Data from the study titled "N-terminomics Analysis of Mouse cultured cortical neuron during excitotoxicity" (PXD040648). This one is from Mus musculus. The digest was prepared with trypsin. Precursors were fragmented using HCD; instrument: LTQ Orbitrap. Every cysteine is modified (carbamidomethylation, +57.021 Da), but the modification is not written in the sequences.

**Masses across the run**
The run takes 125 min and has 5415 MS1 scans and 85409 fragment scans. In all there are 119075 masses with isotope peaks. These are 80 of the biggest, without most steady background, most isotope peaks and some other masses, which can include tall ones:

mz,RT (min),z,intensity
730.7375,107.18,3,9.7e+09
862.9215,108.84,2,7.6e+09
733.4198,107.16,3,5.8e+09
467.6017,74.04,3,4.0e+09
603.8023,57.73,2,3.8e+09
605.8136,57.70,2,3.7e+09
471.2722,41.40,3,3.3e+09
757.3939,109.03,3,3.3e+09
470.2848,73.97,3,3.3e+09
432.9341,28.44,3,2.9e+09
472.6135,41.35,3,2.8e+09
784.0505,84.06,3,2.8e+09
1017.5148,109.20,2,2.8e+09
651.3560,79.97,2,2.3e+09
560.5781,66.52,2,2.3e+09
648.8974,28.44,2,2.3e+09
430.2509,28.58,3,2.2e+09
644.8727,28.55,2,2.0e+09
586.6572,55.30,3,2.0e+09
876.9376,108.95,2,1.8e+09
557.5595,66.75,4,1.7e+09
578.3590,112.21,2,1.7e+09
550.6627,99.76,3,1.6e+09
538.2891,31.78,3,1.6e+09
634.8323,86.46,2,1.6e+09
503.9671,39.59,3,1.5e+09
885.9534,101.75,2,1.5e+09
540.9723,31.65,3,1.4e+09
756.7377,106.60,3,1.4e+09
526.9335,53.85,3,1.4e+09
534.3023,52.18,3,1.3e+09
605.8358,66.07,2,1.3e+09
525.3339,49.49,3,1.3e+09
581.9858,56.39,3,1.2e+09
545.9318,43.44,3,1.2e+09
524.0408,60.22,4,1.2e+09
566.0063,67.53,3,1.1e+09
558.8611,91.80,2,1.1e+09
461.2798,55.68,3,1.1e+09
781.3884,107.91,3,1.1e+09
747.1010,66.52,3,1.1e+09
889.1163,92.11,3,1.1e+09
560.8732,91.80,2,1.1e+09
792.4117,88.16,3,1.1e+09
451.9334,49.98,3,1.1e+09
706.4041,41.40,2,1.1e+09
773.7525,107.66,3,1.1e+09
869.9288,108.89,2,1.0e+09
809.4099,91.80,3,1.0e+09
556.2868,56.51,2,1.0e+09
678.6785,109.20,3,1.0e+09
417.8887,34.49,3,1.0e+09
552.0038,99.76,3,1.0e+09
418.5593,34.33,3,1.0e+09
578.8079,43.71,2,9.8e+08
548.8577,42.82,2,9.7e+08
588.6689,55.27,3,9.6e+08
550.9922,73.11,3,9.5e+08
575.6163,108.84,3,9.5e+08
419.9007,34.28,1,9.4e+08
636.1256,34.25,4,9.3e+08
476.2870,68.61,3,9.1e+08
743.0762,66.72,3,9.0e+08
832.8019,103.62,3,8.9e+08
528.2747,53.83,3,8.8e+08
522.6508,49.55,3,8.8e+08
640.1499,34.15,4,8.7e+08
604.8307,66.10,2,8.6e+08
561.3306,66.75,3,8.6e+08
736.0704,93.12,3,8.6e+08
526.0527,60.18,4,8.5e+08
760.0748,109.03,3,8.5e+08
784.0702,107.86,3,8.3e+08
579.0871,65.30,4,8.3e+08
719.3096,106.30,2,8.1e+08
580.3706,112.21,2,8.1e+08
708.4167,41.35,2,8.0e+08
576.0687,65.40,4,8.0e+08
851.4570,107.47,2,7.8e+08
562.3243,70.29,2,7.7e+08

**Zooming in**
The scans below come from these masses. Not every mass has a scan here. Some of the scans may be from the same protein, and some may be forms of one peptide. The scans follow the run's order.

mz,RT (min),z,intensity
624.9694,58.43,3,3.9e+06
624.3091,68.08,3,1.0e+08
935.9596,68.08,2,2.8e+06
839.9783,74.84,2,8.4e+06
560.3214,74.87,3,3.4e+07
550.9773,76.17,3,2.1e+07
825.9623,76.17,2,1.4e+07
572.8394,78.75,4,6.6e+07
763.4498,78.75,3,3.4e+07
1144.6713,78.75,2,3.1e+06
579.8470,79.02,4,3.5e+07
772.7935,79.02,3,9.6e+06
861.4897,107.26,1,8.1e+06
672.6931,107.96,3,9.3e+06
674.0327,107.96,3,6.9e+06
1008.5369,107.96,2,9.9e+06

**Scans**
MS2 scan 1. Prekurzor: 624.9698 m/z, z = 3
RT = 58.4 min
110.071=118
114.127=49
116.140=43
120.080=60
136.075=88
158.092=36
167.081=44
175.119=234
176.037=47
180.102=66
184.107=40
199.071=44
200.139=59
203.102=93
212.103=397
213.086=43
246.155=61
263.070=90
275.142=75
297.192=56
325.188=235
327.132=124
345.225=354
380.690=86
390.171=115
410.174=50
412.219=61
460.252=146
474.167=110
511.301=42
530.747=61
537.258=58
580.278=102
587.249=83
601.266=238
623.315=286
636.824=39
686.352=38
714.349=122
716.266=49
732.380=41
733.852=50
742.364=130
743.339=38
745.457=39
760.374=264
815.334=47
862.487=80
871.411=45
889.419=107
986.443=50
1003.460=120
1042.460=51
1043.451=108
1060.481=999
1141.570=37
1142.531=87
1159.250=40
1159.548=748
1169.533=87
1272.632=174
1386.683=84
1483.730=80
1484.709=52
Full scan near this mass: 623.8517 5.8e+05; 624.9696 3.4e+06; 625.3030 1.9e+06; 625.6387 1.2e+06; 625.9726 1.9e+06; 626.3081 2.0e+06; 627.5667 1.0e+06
Interpreted peaks: -
Likeliest peptide: unassigned

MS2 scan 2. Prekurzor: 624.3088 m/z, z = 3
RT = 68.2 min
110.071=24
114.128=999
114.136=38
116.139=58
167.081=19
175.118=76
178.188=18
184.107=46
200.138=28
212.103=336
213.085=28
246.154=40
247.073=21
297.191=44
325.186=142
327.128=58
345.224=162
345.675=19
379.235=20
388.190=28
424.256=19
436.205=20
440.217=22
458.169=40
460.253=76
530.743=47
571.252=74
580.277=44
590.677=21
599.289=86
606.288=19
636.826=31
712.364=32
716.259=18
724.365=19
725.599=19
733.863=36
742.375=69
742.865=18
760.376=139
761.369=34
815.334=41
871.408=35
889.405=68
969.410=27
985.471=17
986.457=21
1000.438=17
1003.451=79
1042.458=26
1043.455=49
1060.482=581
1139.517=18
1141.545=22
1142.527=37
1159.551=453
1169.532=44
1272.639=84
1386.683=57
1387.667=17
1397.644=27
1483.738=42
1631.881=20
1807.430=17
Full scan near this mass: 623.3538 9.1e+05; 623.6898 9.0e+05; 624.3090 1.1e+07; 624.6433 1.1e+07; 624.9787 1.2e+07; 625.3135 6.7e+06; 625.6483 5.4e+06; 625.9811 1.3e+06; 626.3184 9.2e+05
Interpreted peaks:
114.128  a1
1060.482  y9
1159.551  y10
212.103  int(PN)
345.224  y3
325.186  int(PNI)
760.376  y6
599.289  b5
1272.639  y11
1003.451  y8
175.118  y1
460.253  y4
742.375  y13 2+
889.405  y7
327.128  int(DPN)
1386.683  y12
1043.455  y9-NH3
530.743  y9 2+
184.107  int(PN-CO)
580.277  y10 2+
1483.738  y13
246.154  y2
458.169  int(MDPN)
1142.527  y10-NH3
733.863  y13-NH3 2+
871.408  y7-H2O
712.364  b6
636.826  y11 2+
213.085  int(DP)
388.190  b3
1042.458  y9-H2O
110.071  immonium H
440.217  int(DPNI)
1141.545  y10-H2O
247.073  int(MD)
436.205  y7-H2O 2+
606.288  y5-NH3
424.256  int(PNIV)
Likeliest peptide: (+28.03)-IMDPNIVGNEHYDVAR - strong

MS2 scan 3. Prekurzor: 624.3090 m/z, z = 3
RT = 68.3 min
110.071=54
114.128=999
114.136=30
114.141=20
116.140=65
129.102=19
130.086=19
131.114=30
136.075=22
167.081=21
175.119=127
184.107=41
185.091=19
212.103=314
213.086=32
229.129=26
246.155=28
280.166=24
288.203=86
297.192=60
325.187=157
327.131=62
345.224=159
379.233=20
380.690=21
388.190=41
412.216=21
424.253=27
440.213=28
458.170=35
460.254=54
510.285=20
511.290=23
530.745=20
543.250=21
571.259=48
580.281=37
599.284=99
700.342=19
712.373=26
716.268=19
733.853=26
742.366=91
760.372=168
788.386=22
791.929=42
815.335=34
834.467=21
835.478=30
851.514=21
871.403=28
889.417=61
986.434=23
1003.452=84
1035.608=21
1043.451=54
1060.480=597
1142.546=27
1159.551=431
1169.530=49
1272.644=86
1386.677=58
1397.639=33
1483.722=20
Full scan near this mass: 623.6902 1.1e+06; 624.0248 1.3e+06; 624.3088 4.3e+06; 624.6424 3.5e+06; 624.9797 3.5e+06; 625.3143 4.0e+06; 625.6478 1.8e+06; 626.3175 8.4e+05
The same precursor as scan 2 and at about the same time. Shared peaks include scan 2's y9, y9 2+, y10, y10 2+, y11, y12, y13 and y13 2+.
Interpreted peaks:
114.128  a1
1060.480  y9
1159.551  y10
212.103  int(PN)
760.372  y6
345.224  y3
325.187  int(PNI)
175.119  y1
599.284  b5
742.366  y13 2+
1272.644  y11
1003.452  y8
327.131  int(DPN)
889.417  y7
1386.677  y12
460.254  y4
1043.451  y9-NH3
110.071  immonium H
388.190  b3
184.107  int(PN-CO)
580.281  y10 2+
458.170  int(MDPN)
213.086  int(DP)
440.213  int(DPNI)
246.155  y2
871.403  y7-H2O
424.253  int(PNIV)
712.373  b6
733.853  y13-NH3 2+
229.129  y2-NH3
986.434  y8-NH3
136.075  immonium Y
380.690  y6 2+
530.745  y9 2+
1483.722  y13
185.091  int(DP-CO)
Likeliest peptide: (+28.03)-IMDPNIVGNEHYDVAR - strong

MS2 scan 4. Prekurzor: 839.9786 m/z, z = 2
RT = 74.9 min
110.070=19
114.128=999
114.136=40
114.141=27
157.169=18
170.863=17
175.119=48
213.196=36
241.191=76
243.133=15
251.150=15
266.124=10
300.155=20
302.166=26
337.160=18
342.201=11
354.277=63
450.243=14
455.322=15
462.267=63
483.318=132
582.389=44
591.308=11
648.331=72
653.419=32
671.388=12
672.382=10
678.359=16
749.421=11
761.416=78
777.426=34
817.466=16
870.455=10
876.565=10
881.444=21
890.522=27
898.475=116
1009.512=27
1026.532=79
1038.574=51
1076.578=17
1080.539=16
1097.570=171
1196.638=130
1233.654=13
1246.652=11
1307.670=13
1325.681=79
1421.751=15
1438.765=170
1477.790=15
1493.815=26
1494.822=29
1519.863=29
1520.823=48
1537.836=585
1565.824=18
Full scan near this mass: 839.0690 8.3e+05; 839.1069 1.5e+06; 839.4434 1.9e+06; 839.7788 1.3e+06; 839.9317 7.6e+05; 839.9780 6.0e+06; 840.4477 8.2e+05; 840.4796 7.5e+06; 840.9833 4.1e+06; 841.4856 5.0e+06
Interpreted peaks:
114.128  a1
1537.836  y14
1097.570  y10
1438.765  y13
483.318  b4
1196.638  y11
898.475  y8
1325.681  y12
1026.532  y9
761.416  y7
241.191  b2
648.331  y6
354.277  b3
462.267  y4
175.119  y1
582.389  b5
213.196  a2
653.419  b6
1009.512  y9-NH3
881.444  y8-NH3
300.155  int(EVA)
110.070  immonium H
337.160  int(AQH)
1080.539  y10-NH3
455.322  a4
251.150  int(HL)
243.133  int(LE)
1421.751  y13-NH3
450.243  int(AQHL)
1307.670  y12-H2O
591.308  y5
342.201  int(VLE)
266.124  int(QH)
Likeliest peptide: (+28.03)-LVLEVAQHLGESTVR - strong

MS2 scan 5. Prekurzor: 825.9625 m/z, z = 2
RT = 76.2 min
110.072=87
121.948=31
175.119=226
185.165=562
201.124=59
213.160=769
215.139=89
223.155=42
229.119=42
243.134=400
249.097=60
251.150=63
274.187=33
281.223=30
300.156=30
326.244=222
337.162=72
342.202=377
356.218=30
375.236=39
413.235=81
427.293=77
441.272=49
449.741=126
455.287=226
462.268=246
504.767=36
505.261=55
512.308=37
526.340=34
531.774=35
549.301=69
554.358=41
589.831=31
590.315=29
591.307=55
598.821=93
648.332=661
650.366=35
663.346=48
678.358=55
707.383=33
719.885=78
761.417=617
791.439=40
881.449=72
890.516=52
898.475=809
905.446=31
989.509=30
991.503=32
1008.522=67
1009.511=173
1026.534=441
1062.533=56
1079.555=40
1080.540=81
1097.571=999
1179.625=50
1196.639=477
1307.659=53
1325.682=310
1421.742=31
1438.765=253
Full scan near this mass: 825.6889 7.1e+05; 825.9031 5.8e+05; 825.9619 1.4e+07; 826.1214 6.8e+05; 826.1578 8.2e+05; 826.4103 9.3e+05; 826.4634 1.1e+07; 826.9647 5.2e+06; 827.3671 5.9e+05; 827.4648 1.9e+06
Relative to scan 4, this peptide measures about 28.03 Da lighter. Shared peaks include that scan's y6, y7, y8, y9, y10, y11, y12 and y13. Shifted by that mass: scan 4's b2 to 213.160, b3 to 326.244, b4 to 455.287, b5 to 554.358.
Interpreted peaks:
1097.571  y10
898.475  y8
213.160  b2
648.332  y6
761.417  y7
185.165  a2
1196.639  y11
1026.534  y9
243.134  int(LE)
342.202  int(VLE)
1325.682  y12
1438.765  y13
462.268  y4
175.119  y1
455.287  b4
326.244  b3
1009.511  y9-NH3
449.741  y8 2+
598.821  y11 2+
215.139  int(LE-CO)
110.072  immonium H
1080.540  y10-NH3
719.885  y13 2+
427.293  a4
337.162  int(AQH)
881.449  y8-NH3
1008.522  y9-H2O
251.150  int(HL)
201.124  int(TV)
505.261  y9-NH3 2+
591.307  y5
890.516  b8
441.272  int(VLEV)
663.346  y12 2+
223.155  int(HL-CO)
229.119  int(EV)
554.358  b5
1079.555  y10-H2O
375.236  y3
504.767  y9-H2O 2+
274.187  y2
1421.742  y13-NH3
300.156  int(EVA)
590.315  y11-NH3 2+
Likeliest peptide: LVLEVAQHLGESTVR - very strong

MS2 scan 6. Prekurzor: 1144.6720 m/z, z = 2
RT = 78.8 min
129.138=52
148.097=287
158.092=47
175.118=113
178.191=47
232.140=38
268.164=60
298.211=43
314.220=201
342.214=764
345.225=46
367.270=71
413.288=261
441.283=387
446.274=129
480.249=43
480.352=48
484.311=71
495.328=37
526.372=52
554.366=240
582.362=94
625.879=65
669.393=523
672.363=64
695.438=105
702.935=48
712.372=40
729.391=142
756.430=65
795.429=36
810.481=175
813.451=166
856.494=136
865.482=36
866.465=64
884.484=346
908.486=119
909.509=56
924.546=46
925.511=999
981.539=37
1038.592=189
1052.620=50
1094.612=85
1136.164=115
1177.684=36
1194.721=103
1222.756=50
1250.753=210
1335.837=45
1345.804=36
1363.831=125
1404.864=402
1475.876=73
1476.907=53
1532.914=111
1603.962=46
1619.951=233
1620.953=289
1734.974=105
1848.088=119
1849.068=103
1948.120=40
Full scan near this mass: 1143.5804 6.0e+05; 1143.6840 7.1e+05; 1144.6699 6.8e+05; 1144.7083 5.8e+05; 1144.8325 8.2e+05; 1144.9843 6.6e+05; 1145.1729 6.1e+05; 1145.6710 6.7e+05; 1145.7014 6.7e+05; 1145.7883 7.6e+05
Interpreted peaks:
925.511  y9
342.214  b3
669.393  b6
1404.864  y13
441.283  b4
884.484  b9
1620.953  y16 13C
413.288  a4
554.366  b5
1619.951  y16
1250.753  b12
314.220  a3
1038.592  y10
810.481  y16 2+
813.451  b8
729.391  y7
856.494  a9
446.274  y4
1363.831  b13
908.486  y9-NH3
1848.088  y18
1136.164  prec-NH3 2+
175.118  y1
1532.914  y15
1734.974  y17
1194.721  y11
1094.612  b11
1475.876  y14
484.311  int(K(+28.03)VLD)
367.270  int(PIK(+28.03))
625.879  b12 2+
756.430  b7
866.465  b9-H2O
672.363  y6
526.372  a5
1222.756  a12
480.352  int(PIK(+28.03)I)
702.935  y13 2+
158.092  a2
345.225  y3
924.546  y18 2+
1335.837  a13
480.249  int(PVGPE)
712.372  y7-NH3
232.140  y2
981.539  b10
1345.804  b13-H2O
1177.684  y11-NH3
795.429  b8-H2O
Likeliest peptide: GQK(+28.03)VLDSGAPIK(+28.03)IPVGPETLGR - strong

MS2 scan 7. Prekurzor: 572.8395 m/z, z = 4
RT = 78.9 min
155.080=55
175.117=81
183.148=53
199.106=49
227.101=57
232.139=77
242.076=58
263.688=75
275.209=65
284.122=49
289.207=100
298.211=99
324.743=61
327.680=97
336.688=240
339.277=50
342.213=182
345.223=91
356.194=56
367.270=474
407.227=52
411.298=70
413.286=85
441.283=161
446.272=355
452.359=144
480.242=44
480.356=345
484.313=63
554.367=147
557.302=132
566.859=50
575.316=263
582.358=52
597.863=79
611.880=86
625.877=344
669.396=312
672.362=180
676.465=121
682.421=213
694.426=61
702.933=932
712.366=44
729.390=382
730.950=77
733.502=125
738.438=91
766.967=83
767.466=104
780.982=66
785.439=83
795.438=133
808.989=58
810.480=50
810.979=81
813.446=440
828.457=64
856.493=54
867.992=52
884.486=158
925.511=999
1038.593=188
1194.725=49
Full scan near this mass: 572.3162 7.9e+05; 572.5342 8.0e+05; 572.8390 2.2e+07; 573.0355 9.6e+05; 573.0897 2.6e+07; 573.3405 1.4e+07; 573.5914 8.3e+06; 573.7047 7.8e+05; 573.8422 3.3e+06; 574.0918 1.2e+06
The same neutral mass as scan 6, in a different charge state and at about the same time. Recurring here: that scan's y4, y6, y7, y9, y10, y11, y13 2+ and y16 2+.
Interpreted peaks:
925.511  y9
702.933  y13 2+
367.270  int(PIK(+28.03))
813.446  b8
729.390  y7
446.272  y4
480.356  int(PIK(+28.03)I)
625.877  b12 2+
669.396  b6
575.316  y5
336.688  y6 2+
682.421  b13 2+
1038.593  y10
342.213  b3
672.362  y6
441.283  b4
884.486  b9
554.367  b5
795.438  b8-H2O
557.302  y5-H2O
767.466  y15 2+ 13C
327.680  y6-H2O 2+
345.223  y3
413.286  a4
766.967  y15 2+
175.117  y1
810.979  y16 2+ 13C
597.863  y11 2+
232.139  y2
730.950  b14 2+
828.457  y8
484.313  int(K(+28.03)VLD)
694.426  y13-NH3 2+
808.989  b16 2+
227.101  int(PE)
356.194  y7-H2O 2+
155.080  int(GP)
856.493  a9
867.992  y17 2+
407.227  b8 2+
810.480  y16 2+
284.122  int(GPE)
199.106  int(PE-CO)
1194.725  y11
712.366  y7-NH3
480.242  int(PVGPE)
Likeliest peptide: GQK(+28.03)VLDSGAPIK(+28.03)IPVGPETLGR - strong

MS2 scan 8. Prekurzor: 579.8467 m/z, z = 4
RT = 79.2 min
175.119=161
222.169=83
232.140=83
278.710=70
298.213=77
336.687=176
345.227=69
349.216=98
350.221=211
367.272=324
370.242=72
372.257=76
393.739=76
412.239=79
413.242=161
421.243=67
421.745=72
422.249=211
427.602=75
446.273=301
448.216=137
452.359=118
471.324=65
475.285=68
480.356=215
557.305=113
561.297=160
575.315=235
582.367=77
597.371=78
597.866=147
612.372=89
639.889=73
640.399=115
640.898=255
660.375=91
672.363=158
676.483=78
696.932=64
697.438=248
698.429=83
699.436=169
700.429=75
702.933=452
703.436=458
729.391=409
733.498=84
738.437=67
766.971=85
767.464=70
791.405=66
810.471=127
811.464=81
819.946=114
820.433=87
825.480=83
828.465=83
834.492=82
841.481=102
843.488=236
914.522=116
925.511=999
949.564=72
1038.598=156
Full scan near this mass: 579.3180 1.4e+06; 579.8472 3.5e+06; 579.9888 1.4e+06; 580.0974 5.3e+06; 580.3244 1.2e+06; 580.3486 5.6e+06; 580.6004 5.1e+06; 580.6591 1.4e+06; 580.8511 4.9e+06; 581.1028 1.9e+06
Against scan 6, the neutral mass is about 28.03 Da heavier. Shared peaks include scan 6's y3, y4, y6, y7, y9, y10, y13 2+ and y16 2+. Moved by the same mass, divided by the ion's charge: scan 6's b3 to 370.242, b6 to 697.438, b8 to 841.481, b12 2+ to 639.889.
Interpreted peaks:
925.511  y9
703.436  y13 2+ 13C
702.933  y13 2+
729.391  y7
367.272  int(PIK(+28.03))
446.273  y4
697.438  b6
575.315  y5
480.356  int(PIK(+28.03)I)
336.687  y6 2+
175.119  y1
672.363  y6
1038.598  y10
597.866  y11 2+
810.471  y16 2+
557.305  y5-H2O
841.481  b8
349.216  b6 2+
766.971  y15 2+
828.465  y8
232.140  y2
412.239  b8-H2O 2+
639.889  b12 2+
421.745  b8 2+ 13C
370.242  b3
345.227  y3
421.243  b8 2+
Likeliest peptide: (+28.03)-GQK(+28.03)VLDSGAPIK(+28.03)IPVGPETLGR - strong

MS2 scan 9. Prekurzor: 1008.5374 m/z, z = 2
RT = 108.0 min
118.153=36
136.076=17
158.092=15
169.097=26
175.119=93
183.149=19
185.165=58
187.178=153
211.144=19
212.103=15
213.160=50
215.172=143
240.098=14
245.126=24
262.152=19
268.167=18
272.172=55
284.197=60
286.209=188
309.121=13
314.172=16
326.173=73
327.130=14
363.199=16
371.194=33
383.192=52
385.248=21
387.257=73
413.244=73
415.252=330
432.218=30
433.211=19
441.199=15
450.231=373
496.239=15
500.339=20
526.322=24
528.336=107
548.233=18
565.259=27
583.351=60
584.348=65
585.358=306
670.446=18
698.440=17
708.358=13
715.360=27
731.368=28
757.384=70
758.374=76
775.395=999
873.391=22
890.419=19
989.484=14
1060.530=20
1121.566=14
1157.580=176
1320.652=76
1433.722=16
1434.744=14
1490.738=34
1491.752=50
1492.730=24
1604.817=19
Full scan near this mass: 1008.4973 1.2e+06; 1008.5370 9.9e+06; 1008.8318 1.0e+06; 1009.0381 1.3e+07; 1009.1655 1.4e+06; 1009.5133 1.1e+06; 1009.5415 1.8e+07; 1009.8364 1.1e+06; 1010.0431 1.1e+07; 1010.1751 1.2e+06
Interpreted peaks:
775.395  y7
450.231  y4
1157.580  y11
175.119  y1
758.374  y7-NH3
1320.652  y12
326.173  int(DPL)
413.244  b4
757.384  y7-H2O
583.351  b6
284.197  b3
185.165  a2
383.192  int(PAVD)
213.160  b2
1491.752  y14 13C
1490.738  y14
371.194  int(AELG)
432.218  y4-H2O
565.259  y5
169.097  int(PA)
526.322  b5
245.126  y2-NH3
873.391  y8-NH3
1060.530  y10
890.419  y8
262.152  y2
183.149  int(PL-CO)
211.144  int(PL)
433.211  y4-NH3
548.233  y5-NH3
268.167  int(PAV)
136.076  immonium Y
1433.722  y13
363.199  y3
314.172  int(IAE)
158.092  y1-NH3
441.199  int(DPLD)
989.484  y9
708.358  y13-H2O 2+
Likeliest peptide: (+28.03)-AIAELGIYPAVDPLDSTSR - strong

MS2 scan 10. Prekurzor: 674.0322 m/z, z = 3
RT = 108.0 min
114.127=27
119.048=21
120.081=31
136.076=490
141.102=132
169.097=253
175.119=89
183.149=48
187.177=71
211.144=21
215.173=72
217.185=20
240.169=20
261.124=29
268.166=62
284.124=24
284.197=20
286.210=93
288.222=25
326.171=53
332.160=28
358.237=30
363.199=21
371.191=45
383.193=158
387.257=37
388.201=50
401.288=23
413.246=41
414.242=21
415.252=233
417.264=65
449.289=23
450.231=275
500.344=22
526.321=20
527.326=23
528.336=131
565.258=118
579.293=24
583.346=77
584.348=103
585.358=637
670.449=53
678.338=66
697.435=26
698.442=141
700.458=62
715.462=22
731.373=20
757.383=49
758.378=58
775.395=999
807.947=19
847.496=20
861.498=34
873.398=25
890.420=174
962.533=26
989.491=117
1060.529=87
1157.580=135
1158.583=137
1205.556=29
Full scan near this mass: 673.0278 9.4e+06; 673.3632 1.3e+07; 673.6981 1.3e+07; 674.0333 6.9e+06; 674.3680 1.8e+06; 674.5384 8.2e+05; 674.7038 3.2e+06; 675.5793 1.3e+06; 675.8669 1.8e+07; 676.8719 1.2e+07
Relative to scan 9, this peptide measures about 4.01 Da heavier. Recurring here: scan 9's y3, y4, y5, y7, y8, y9, y10 and y11. Moved by the same mass: that scan's b4 to 417.264.
Interpreted peaks:
775.395  y7
136.076  immonium Y
450.231  y4
169.097  int(PA)
890.420  y8
383.193  int(PAVD)
1158.583  y11 13C
1157.580  y11
141.102  int(PA-CO)
565.258  y5
989.491  y9
175.119  y1
1060.529  y10
678.338  y6
417.264  b4
700.458  b7
268.166  int(PAV)
326.171  int(DPL)
388.201  y7 2+
757.383  y7-H2O
183.149  int(PL-CO)
371.191  int(AELG)
261.124  int(YP)
332.160  int(YPA)
288.222  b3
873.398  y8-NH3
579.293  y11 2+
211.144  int(PL)
363.199  y3
217.185  b2
284.197  int(LGI)
Likeliest peptide: (+32.06)-AIAELGIYPAVDPLDSTSR - strong

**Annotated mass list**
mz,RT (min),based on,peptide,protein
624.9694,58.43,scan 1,unknown,-
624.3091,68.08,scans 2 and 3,(+28.03)-IMDPNIVGNEHYDVAR,Atp5f1b
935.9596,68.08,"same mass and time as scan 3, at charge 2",(+28.03)-IMDPNIVGNEHYDVAR,Atp5f1b
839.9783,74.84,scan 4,(+28.03)-LVLEVAQHLGESTVR,Atp5f1b
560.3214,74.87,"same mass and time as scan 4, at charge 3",(+28.03)-LVLEVAQHLGESTVR,Atp5f1b
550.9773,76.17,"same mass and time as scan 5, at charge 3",LVLEVAQHLGESTVR,Atp5f1b
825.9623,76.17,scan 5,LVLEVAQHLGESTVR,Atp5f1b
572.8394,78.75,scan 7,GQK(+28.03)VLDSGAPIK(+28.03)IPVGPETLGR,Atp5f1b
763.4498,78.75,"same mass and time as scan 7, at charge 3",GQK(+28.03)VLDSGAPIK(+28.03)IPVGPETLGR,Atp5f1b
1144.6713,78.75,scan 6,GQK(+28.03)VLDSGAPIK(+28.03)IPVGPETLGR,Atp5f1b
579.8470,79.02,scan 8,(+28.03)-GQK(+28.03)VLDSGAPIK(+28.03)IPVGPETLGR,Atp5f1b
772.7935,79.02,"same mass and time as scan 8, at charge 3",(+28.03)-GQK(+28.03)VLDSGAPIK(+28.03)IPVGPETLGR,Atp5f1b
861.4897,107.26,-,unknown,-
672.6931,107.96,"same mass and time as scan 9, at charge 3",(+28.03)-AIAELGIYPAVDPLDSTSR,Atp5f1b
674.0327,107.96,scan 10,(+32.06)-AIAELGIYPAVDPLDSTSR,Atp5f1b
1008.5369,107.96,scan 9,(+28.03)-AIAELGIYPAVDPLDSTSR,Atp5f1b

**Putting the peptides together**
- Scans 2, 3, 4, 5, 6, 7, 8, 9 and 10: 4 peptides of ATP synthase F(1) complex catalytic subunit beta, mitochondrial (Atp5f1b, P56480). These scans cover residues 95-109, 122-143 and 388-422 of its 529 residues.